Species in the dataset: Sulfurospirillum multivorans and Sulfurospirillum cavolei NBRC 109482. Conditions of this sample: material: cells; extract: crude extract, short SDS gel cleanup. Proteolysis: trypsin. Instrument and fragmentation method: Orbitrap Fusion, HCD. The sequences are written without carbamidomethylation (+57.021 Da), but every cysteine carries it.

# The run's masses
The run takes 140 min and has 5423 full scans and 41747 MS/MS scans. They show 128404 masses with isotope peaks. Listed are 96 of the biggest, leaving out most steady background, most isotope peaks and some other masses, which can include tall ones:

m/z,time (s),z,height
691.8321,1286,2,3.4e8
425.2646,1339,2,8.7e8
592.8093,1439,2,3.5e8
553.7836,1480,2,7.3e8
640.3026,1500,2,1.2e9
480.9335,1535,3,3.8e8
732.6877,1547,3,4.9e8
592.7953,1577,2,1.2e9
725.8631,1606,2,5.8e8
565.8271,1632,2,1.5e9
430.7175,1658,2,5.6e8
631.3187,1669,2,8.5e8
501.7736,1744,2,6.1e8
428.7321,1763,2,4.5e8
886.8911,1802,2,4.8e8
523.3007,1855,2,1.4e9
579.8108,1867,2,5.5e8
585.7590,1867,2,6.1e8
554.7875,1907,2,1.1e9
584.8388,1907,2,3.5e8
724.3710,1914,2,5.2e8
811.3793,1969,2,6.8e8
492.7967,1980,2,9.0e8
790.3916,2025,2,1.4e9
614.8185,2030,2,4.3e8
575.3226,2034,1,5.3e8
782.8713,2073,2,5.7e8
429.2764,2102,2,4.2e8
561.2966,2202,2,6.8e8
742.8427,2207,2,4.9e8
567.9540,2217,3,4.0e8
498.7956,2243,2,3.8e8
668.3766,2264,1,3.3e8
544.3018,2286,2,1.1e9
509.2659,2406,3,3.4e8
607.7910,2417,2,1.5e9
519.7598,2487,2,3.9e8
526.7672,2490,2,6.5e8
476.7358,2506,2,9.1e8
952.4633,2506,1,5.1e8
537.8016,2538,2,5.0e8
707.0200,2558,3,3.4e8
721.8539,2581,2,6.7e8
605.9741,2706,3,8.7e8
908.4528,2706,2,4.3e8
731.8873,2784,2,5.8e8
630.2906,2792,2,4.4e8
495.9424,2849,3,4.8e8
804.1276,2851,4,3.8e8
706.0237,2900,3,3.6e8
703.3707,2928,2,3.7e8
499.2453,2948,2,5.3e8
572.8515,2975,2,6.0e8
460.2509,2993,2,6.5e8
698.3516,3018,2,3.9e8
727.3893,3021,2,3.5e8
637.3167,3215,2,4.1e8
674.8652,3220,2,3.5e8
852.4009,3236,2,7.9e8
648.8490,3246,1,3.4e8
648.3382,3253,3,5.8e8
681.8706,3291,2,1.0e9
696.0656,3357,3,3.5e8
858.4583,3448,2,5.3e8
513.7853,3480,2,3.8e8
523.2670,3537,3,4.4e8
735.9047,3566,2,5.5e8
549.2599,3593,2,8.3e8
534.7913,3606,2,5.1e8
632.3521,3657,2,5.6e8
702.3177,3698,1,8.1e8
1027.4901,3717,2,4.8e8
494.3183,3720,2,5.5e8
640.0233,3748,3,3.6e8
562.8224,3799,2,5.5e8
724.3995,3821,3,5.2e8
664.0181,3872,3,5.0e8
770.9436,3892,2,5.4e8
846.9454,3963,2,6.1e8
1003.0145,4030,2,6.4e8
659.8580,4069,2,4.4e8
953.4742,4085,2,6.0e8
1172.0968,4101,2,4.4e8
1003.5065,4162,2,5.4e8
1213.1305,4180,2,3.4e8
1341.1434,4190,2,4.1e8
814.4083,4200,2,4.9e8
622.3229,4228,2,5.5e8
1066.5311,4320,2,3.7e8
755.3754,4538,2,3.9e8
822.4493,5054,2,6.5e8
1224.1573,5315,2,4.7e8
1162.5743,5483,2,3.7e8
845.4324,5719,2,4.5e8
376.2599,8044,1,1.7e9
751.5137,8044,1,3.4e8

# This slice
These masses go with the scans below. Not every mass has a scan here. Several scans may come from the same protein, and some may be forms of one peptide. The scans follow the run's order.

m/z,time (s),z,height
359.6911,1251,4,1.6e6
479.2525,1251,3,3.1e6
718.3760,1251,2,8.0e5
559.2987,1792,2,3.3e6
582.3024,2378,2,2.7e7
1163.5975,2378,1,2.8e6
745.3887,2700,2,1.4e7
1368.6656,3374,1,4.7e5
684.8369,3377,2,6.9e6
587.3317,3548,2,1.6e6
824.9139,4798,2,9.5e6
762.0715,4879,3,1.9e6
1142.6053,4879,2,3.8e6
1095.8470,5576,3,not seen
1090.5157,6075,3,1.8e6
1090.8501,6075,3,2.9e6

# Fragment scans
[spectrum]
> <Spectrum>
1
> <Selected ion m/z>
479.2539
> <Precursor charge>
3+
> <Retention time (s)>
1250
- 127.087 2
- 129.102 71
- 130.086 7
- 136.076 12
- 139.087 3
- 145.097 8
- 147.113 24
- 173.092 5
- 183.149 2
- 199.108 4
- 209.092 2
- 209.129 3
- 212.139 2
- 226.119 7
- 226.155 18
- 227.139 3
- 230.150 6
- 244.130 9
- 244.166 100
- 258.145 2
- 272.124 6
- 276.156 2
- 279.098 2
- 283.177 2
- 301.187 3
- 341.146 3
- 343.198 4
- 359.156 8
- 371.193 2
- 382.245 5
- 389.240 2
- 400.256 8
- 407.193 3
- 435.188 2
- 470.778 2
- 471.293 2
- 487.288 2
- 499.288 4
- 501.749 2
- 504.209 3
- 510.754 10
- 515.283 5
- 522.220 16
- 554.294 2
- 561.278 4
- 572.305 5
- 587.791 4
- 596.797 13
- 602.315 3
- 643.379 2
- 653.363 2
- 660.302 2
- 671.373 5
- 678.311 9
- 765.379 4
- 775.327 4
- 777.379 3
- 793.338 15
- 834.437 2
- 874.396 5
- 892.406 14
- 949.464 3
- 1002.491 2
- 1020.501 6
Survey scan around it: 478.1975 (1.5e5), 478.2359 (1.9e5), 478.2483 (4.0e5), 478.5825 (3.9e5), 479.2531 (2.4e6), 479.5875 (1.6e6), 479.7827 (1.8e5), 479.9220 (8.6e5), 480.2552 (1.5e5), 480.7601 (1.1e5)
Annotation:
129.102: y1-H2O
130.086: y1-NH3
136.076: Y immonium
145.097: a2
147.113: y1
173.092: b2
212.139: int(TK-H2O)
226.155: y2-H2O
227.139: y2-NH3
230.150: int(TK)
244.130: int(DK)
244.166: y2
258.145: b5^2
272.124: int(VDG)
279.098: int(YD)
283.177: b3-H2O
301.187: b3
343.198: int(KVD)
359.156: int(DKD)
371.193: int(VDGV)
382.245: b4-H2O
400.256: b4
407.193: int(YDK)
435.188: int(DGVY)
487.288: y4
515.283: b5
522.220: int(YDKD)
554.294: b6-H2O
572.305: b6
587.791: b11-H2O^2
596.797: b11^2
602.315: y5
643.379: a7
653.363: b7-H2O
671.373: b7
765.379: y6
834.437: b8
949.464: b9
Peptide: ATKVDGVYDKDPK (0.99)

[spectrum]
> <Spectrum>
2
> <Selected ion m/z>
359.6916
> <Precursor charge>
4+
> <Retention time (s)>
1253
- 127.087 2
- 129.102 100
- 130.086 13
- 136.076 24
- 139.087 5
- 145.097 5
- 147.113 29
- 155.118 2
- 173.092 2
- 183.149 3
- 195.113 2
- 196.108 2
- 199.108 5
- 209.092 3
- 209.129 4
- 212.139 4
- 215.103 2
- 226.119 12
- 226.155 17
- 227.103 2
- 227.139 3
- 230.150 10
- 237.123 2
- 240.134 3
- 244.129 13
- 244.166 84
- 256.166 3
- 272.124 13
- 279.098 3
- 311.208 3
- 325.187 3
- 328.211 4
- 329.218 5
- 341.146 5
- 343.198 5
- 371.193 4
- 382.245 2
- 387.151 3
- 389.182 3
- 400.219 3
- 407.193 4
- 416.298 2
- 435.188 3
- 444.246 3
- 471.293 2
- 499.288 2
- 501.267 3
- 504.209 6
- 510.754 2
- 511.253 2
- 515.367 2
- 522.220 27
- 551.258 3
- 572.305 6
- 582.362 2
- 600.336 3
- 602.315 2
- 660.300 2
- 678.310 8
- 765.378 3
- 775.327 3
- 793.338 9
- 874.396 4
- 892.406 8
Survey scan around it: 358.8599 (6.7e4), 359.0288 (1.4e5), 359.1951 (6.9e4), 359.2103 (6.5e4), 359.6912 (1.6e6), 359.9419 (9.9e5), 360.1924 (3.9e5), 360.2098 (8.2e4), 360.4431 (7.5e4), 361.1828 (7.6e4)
Same neutral mass as scan 1, in a different charge state and at about the same time. Shared peaks include that scan's b2, b6, y1, y2, y5 and y6.
Annotation:
129.102: y1-H2O
130.086: y1-NH3
136.076: Y immonium
145.097: a2
147.113: y1
173.092: b2
226.155: y2-H2O
227.139: y2-NH3
244.166: y2
272.124: int(VDG)
311.208: int(TKV-H2O)
329.218: int(TKV)
343.198: int(KVD)
371.193: int(VDGV)
382.245: b4-H2O
400.219: int(KVDG)
407.193: int(YDK)
435.188: int(DGVY)
444.246: int(TKVD)
522.220: int(YDKD)
572.305: b6
602.315: y5
765.378: y6
Peptide: ATKVDGVYDKDPK (0.99)

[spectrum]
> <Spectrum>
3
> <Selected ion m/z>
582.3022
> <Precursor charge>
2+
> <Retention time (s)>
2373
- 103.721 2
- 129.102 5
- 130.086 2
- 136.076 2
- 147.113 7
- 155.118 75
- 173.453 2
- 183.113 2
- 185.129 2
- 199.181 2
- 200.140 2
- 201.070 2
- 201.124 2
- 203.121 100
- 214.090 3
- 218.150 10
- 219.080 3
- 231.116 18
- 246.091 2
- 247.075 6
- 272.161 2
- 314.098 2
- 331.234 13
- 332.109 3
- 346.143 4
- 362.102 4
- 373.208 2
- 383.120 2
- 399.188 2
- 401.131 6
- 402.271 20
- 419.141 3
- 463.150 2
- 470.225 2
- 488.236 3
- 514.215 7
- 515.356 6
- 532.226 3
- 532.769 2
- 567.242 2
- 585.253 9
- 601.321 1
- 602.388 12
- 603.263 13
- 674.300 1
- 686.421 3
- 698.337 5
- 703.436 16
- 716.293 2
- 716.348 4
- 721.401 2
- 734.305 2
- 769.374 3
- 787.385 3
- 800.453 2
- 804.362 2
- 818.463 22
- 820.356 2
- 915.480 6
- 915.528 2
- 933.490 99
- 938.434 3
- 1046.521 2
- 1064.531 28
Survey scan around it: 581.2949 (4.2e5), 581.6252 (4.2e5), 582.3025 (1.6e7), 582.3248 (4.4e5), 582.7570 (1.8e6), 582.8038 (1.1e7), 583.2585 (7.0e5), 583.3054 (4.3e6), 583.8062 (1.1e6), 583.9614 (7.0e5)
Annotation:
129.102: y1-H2O
130.086: y1-NH3
147.113: y1
185.129: int(IA)
200.140: y2-H2O
201.124: y2-NH3
203.121: a2
218.150: y2
219.080: int(MD-CO)
231.116: b2
247.075: int(MD)
272.161: int(SIA)
314.098: int(DDT-H2O)
331.234: y3
332.109: int(DDT)
346.143: b3
362.102: int(MDD)
373.208: int(TSIA)
402.271: y4
419.141: int(DDTS)
463.150: int(MDDT)
515.356: y5
532.769: y10^2
602.388: y6
703.436: y7
800.453: y8-H2O
818.463: y8
915.480: y9-H2O
933.490: y9
1046.521: y10-H2O
1064.531: y10
Peptide: VMDDTSIALAK (0.99)

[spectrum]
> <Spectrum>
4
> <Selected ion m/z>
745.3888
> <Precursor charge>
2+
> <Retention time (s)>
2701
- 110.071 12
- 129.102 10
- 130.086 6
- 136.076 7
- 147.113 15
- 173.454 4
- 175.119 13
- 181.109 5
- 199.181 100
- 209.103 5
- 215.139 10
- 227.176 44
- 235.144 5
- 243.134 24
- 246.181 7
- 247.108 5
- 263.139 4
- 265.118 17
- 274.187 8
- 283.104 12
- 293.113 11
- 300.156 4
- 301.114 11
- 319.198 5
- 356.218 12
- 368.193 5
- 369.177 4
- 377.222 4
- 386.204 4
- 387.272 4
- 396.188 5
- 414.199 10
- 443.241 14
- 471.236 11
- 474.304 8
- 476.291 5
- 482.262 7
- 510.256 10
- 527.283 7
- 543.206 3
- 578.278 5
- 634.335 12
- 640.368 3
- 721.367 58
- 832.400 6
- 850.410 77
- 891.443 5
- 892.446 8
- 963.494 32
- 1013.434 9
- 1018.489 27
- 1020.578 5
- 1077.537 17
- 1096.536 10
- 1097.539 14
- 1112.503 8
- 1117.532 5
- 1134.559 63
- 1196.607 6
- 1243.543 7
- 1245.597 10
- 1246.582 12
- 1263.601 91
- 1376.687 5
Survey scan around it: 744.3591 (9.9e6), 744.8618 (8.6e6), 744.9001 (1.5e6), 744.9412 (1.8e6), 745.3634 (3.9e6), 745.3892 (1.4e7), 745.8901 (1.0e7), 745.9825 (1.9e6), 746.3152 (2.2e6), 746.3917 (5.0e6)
Annotation:
175.119: y1
199.181: a2
215.139: int(IE-CO)
227.176: b2
243.134: int(IE)
274.187: y2
283.104: int(EGN-H2O)
300.156: int(IEG)
301.114: int(EGN)
356.218: b3
387.272: y3
414.199: int(IEGN)
474.304: y4
510.256: b5-NH3
527.283: b5
634.335: y5
640.368: b6
721.367: y6
832.400: y7-H2O
850.410: y7
963.494: y8
1077.537: y9
1117.532: y10-NH3
1134.559: y10
1245.597: y11-H2O
1246.582: y11-NH3
1263.601: y11
1376.687: y12
Peptide: IIEGNLESCSIVR (0.99)

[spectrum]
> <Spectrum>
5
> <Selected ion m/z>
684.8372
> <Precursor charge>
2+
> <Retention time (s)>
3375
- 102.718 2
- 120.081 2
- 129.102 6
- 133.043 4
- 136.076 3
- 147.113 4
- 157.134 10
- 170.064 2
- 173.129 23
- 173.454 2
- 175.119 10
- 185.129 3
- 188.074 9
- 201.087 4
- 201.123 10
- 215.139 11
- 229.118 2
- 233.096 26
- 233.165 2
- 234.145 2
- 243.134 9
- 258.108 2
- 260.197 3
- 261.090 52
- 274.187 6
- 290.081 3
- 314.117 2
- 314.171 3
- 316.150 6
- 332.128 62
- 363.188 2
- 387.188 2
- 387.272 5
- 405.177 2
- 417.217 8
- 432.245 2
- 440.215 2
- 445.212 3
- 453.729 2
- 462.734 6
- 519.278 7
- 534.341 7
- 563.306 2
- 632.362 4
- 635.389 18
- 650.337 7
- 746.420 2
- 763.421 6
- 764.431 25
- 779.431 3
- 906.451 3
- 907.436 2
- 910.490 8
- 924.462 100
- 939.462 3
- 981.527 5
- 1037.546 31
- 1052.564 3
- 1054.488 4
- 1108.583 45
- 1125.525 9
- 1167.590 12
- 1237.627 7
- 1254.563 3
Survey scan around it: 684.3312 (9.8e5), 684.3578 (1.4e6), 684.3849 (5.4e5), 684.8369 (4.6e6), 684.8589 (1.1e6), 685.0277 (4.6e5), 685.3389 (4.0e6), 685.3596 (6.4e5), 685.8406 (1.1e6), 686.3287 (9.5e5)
Annotation:
120.081: F immonium
133.043: C(cam) immonium
157.134: int(AI-CO)
175.119: y1
185.129: int(AI)
201.087: int(EA)
233.096: a2
261.090: b2
274.187: y2
290.081: int(CE)
314.117: b3-H2O
314.171: int(EAI)
332.128: b3
387.272: y3
417.217: a4
445.212: b4
453.729: y7-H2O^2
462.734: y7^2
519.278: y8^2
534.341: y4
635.389: y5
746.420: y6-H2O
764.431: y6
906.451: y7-H2O
907.436: y7-NH3
924.462: y7
1037.546: y8
1108.583: y9
1237.627: y10
Peptide: MEAICETFIVR (0.99)

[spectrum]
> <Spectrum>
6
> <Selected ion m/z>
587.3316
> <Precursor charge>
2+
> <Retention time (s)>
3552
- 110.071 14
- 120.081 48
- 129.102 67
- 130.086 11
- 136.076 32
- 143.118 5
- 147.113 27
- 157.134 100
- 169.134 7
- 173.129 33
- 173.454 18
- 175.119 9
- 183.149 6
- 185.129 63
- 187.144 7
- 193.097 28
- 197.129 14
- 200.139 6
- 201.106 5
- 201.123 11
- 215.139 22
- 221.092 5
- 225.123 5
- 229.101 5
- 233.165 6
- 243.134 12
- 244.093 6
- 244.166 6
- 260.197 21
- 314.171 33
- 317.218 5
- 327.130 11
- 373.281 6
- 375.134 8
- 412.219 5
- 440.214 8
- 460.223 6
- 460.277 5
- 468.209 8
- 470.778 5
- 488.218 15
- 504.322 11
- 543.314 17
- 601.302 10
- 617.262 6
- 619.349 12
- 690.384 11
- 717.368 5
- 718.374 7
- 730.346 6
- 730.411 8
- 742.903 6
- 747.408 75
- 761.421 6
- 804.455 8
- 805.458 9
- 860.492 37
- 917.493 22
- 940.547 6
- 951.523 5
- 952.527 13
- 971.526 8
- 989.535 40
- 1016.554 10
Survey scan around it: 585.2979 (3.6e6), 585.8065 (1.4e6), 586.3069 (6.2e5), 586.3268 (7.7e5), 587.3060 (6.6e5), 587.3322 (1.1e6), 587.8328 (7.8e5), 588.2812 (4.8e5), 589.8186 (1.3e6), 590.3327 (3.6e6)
Annotation:
129.102: y1-H2O
130.086: y1-NH3
147.113: y1
157.134: a2
185.129: b2
215.139: int(IE-CO)
225.123: int(IE-H2O)
243.134: int(IE)
244.093: int(GAD)
260.197: y2
314.171: b3
373.281: y3
375.134: int(GADM)
504.322: y4
619.349: y5
690.384: y6
747.408: y7
860.492: y8
971.526: y9-H2O
989.535: y9
Peptide: AIEIGADMIIK (0.99)

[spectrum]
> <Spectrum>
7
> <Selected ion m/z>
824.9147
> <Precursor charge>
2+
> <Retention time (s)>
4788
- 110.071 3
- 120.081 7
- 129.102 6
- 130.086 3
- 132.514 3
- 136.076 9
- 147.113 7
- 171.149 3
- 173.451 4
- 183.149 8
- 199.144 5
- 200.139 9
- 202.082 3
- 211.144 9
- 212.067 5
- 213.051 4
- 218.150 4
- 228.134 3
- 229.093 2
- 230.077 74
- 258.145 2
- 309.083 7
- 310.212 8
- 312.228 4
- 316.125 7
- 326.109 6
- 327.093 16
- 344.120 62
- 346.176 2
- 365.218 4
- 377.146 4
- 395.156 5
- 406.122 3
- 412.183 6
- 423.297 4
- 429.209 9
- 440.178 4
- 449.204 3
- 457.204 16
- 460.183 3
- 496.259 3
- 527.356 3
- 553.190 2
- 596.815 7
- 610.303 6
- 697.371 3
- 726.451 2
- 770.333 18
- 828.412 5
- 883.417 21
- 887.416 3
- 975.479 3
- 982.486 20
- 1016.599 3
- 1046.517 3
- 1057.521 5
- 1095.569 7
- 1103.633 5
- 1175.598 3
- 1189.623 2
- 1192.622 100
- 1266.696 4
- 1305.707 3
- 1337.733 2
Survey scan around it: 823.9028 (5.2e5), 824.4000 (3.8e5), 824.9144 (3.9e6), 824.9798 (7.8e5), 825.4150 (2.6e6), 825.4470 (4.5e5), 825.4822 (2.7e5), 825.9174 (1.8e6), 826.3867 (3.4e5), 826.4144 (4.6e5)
Annotation:
120.081: F immonium
129.102: y1-H2O
130.086: y1-NH3
147.113: y1
183.149: int(LP-CO)
200.139: y2-H2O
202.082: a2
211.144: int(LP)
212.067: b2-H2O
213.051: b2-NH3
218.150: y2
228.134: int(NL)
229.093: int(NN)
230.077: b2
310.212: int(PIV)
316.125: a3
326.109: b3-H2O
327.093: b3-NH3
344.120: b3
365.218: y3
406.122: int(CNM)
423.297: int(LPIV)
429.209: a4
440.178: b4-NH3
457.204: b4
496.259: y4
553.190: int(CNMF)
596.815: y10^2
610.303: y5
697.371: int(PIVICN)
770.333: y6
883.417: y7
982.486: y8
1095.569: y9
1175.598: y10-NH3
1192.622: y10
1305.707: y11
Peptide: DNNLPIVICNMFAK (0.99)

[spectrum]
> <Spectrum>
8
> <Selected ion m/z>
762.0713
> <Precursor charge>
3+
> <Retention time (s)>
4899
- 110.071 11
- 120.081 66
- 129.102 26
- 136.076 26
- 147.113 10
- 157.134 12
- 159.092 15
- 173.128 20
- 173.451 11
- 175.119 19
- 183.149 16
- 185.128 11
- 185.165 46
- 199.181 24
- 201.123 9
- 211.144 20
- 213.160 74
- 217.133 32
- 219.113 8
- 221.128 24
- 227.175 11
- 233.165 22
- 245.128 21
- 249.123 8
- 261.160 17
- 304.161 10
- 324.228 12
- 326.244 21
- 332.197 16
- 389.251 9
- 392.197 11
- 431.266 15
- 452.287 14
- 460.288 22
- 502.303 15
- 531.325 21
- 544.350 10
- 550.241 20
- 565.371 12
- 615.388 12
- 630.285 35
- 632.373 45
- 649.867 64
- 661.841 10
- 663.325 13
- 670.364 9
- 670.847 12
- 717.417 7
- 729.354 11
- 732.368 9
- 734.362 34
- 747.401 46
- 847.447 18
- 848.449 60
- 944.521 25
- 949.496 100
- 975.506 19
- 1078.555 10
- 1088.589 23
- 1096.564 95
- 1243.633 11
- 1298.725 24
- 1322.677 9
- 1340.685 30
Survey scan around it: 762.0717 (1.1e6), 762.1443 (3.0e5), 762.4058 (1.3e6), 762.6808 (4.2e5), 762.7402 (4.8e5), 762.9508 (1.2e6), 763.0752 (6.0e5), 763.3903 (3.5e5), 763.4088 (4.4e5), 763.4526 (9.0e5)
Annotation:
120.081: F immonium
175.119: y1
185.165: a2
213.160: b2
217.133: int(PF-CO)
219.113: int(FA)
221.128: int(FT-CO)
233.165: int(IF-CO)
245.128: int(PF)
249.123: int(FT)
261.160: int(IF)
326.244: b3
332.197: int(IFA)
389.251: y3
392.197: int(PFF)
431.266: int(VIFA)
460.288: y4
531.325: y5
544.350: b5
615.388: b6
632.373: y6
661.841: y12-H2O^2
670.847: y12^2
747.401: y7
848.449: y8
944.521: b10
949.496: y9
1078.555: y10-H2O
1096.564: y10
1243.633: y11
1322.677: y12-H2O
1340.685: y12
Peptide: IVIFAAGTGNPFFTTDTAATLR (0.99)

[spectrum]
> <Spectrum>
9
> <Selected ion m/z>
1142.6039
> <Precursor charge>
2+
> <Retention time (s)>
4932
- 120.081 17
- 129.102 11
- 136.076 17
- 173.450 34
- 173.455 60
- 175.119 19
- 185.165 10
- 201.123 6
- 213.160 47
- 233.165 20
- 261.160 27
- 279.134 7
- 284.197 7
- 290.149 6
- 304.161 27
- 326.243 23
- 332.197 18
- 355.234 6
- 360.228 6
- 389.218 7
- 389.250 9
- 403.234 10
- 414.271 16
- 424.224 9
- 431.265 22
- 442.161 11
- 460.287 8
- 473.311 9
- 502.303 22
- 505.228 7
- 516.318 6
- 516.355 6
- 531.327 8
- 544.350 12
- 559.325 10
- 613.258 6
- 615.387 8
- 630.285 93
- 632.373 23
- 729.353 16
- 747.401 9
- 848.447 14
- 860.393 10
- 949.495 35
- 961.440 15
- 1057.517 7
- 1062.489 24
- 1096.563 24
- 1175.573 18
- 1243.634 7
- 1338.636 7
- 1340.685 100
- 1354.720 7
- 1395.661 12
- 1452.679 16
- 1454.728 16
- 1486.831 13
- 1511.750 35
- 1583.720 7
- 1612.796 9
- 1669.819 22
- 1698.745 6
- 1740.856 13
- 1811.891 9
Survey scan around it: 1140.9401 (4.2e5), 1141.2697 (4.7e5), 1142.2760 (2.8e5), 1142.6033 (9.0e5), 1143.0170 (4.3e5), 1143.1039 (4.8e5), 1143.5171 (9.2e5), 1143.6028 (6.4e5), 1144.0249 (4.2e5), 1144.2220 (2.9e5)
Same neutral mass as scan 8, at another charge. Recurring here: scan 8's y5, y6, y7, y8, y9, y10, y11 and y12.
Annotation:
120.081: F immonium
175.119: y1
185.165: a2
213.160: b2
233.165: int(IF-CO)
261.160: int(IF)
290.149: int(FAA)
326.243: b3
332.197: int(IFA)
360.228: int(VIF)
389.250: y3
403.234: int(IFAA)
431.265: int(VIFA)
460.287: y4
473.311: b4
516.355: a5
531.327: y5
544.350: b5
615.387: b6
632.373: y6
747.401: y7
848.447: y8
949.495: y9
1096.563: y10
1243.634: y11
1340.685: y12
1454.728: y13
1511.750: y14
1612.796: y15
1669.819: y16
1740.856: y17
1811.891: y18
Peptide: IVIFAAGTGNPFFTTDTAATLR (0.99)

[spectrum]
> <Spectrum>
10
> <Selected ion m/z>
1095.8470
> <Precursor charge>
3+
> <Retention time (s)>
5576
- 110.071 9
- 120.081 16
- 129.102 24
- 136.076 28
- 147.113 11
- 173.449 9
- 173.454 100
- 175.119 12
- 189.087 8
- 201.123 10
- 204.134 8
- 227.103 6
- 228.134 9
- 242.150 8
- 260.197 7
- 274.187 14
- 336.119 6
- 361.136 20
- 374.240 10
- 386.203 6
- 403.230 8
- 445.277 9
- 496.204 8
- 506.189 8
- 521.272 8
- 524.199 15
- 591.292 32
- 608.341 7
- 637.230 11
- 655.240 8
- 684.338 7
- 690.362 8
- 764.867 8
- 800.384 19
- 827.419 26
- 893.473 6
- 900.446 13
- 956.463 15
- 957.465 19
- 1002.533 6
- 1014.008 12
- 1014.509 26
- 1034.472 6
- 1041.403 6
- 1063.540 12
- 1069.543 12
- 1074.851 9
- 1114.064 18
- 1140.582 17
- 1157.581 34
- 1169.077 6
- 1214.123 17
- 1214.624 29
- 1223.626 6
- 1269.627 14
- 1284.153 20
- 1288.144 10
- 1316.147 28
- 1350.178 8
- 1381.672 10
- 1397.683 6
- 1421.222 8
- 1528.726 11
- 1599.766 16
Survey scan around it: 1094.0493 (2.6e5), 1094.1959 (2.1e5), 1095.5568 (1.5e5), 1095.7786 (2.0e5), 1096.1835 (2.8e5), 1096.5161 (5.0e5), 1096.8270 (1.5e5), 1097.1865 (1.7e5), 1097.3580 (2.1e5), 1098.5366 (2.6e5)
Annotation:
110.071: H immonium
136.076: Y immonium
175.119: y1
189.087: b2
201.123: int(LS)
228.134: int(IN)
274.187: y2
336.119: int(GDY)
361.136: b4
386.203: y3-NH3
403.230: y3
496.204: a5
506.189: b5-H2O
524.199: b5
591.292: y5
637.230: b6-H2O
655.240: b6
690.362: y6
764.867: y13^2
800.384: y14^2
827.419: y7
900.446: y16^2
956.463: y8
957.465: y17^2
1014.008: y18^2
1014.509: y18^2 iso1
1041.403: b10-H2O
1063.540: y19^2
1069.543: y9
1114.064: y20^2
1140.582: y10
1157.581: y21^2
1214.123: y22^2
1214.624: y22^2 iso1
1269.627: y11
1284.153: y24-CH4SO^2
1316.147: y24^2
1381.672: y25^2
1397.683: y12
1528.726: y13
1599.766: y14
Peptide: TSGDYMGM[+15.9949]LSTVINSIAMQEALEHVGMEVR (0.99)

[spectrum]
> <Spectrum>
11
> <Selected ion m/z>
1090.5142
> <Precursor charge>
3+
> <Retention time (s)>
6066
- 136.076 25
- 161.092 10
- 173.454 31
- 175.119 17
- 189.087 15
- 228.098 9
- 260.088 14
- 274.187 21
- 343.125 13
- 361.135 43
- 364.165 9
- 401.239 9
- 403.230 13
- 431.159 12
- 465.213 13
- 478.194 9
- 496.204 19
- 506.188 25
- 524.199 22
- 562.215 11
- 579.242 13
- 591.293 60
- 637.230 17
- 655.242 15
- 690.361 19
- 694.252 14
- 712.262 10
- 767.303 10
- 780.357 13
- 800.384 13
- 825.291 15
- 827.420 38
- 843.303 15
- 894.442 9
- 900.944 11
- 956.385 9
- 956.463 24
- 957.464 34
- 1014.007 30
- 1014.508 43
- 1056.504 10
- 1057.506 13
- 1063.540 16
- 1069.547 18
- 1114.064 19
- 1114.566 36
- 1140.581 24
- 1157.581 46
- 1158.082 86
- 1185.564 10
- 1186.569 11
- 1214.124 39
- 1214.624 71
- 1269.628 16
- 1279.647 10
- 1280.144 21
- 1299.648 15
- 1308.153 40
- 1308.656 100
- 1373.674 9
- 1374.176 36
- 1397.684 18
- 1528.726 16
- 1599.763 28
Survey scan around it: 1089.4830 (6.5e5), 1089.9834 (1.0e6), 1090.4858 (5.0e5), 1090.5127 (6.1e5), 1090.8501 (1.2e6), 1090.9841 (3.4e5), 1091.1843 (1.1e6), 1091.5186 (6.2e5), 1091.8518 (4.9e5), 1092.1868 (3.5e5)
Compared with scan 10, the neutral mass is about 16.00 Da lighter. The peaks in common include scan 10's y14, y14^2, y17^2, y18^2, y19^2, y20^2, y21^2 and y22^2. Shifted by that mass, divided by the ion's charge: scan 10's y24^2 to 1308.153, y25^2 to 1373.674.
Annotation:
136.076: Y immonium
161.092: a2
175.119: y1
189.087: b2
228.098: b3-H2O
260.088: int(SGD)
274.187: y2
343.125: b4-H2O
361.135: b4
401.239: int(LSTV)
403.230: y3
496.204: a5
506.188: b5-H2O
524.199: b5
591.293: y5
637.230: b6-H2O
655.242: b6
690.361: y6
694.252: b7-H2O
712.262: b7
800.384: y14^2
825.291: b8-H2O
827.420: y7
843.303: b8
956.385: b9
956.463: y8
957.464: y17^2
1014.007: y18^2
1014.508: y18^2 iso1
1063.540: y19^2
1069.547: y9
1114.064: y20^2
1114.566: y20^2 iso1
1140.581: y10
1157.581: y21^2
1158.082: y21^2 iso1
1214.124: y22^2
1214.624: y22^2 iso1
1269.628: y11
1279.647: y23^2
1280.144: y23^2 iso1
1299.648: y24-NH3^2
1308.153: y24^2
1308.656: y24^2 iso1
1373.674: y25^2
1397.684: y12
1528.726: y13
1599.763: y14
Peptide: TSGDYMGMLSTVINSIAMQEALEHVGMEVR (0.99)

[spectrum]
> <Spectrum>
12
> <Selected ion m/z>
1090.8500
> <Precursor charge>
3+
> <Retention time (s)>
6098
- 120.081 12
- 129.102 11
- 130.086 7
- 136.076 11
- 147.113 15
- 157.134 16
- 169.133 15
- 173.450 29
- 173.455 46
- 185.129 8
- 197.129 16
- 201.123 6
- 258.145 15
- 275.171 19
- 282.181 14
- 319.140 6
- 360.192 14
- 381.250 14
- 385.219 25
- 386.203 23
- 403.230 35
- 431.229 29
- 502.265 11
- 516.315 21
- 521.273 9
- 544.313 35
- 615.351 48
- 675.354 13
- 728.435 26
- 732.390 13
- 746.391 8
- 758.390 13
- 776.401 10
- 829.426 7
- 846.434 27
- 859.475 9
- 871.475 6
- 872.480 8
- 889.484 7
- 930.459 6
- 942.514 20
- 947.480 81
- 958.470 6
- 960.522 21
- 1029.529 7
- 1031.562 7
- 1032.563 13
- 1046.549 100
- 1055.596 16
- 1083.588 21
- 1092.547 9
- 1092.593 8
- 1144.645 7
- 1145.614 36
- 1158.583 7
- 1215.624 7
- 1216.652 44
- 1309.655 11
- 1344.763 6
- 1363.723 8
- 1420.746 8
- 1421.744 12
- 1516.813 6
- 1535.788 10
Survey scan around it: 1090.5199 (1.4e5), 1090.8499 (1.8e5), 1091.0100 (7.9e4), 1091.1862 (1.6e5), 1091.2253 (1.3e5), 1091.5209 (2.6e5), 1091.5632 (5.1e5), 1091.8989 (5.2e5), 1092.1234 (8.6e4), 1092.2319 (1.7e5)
Annotation:
136.076: Y immonium
385.219: y3-H2O
386.203: y3-NH3
403.230: y3
Peptide: TSGDYMGMLSTVINSIAMQEALEHVGMEVR via the M+1 peak (0.20); or VVMAPMCMYKAESDGEVTPFHLVHYTTR via the M+1 peak (0.10)

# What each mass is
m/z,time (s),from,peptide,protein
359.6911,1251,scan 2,ATKVDGVYDKDPK,pyrH
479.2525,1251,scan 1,ATKVDGVYDKDPK,pyrH
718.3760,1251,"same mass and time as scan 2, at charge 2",ATKVDGVYDKDPK,pyrH
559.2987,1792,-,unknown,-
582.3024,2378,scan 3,VMDDTSIALAK,pyrH
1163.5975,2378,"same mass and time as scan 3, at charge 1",VMDDTSIALAK,pyrH
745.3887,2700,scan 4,IIEGNLESCSIVR,pyrH
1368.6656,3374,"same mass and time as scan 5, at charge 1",MEAICETFIVR,pyrH
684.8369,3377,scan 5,MEAICETFIVR,pyrH
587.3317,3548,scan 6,AIEIGADMIIK,pyrH
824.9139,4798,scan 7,DNNLPIVICNMFAK,pyrH
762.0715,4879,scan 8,IVIFAAGTGNPFFTTDTAATLR,pyrH
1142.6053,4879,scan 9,IVIFAAGTGNPFFTTDTAATLR,pyrH
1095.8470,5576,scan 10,TSGDYMGM[+15.9949]LSTVINSIAMQEALEHVGMEVR,pyrH
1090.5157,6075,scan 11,TSGDYMGMLSTVINSIAMQEALEHVGMEVR,pyrH
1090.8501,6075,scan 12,TSGDYMGMLSTVINSIAMQEALEHVGMEVR via the M+1 peak (only a guess),"pyrH, if the peptide is right"

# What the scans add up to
- Scans 1, 2, 3, 4, 5, 6, 7, 8, 9, 10 and 11: 8 peptides of Uridylate kinase (pyrH, A0AA86E1T8). These scans cover residues 70-99, 106-116, 127-172, 195-219 and 225-237 of its 239 residues. Scan 12 may belong here too.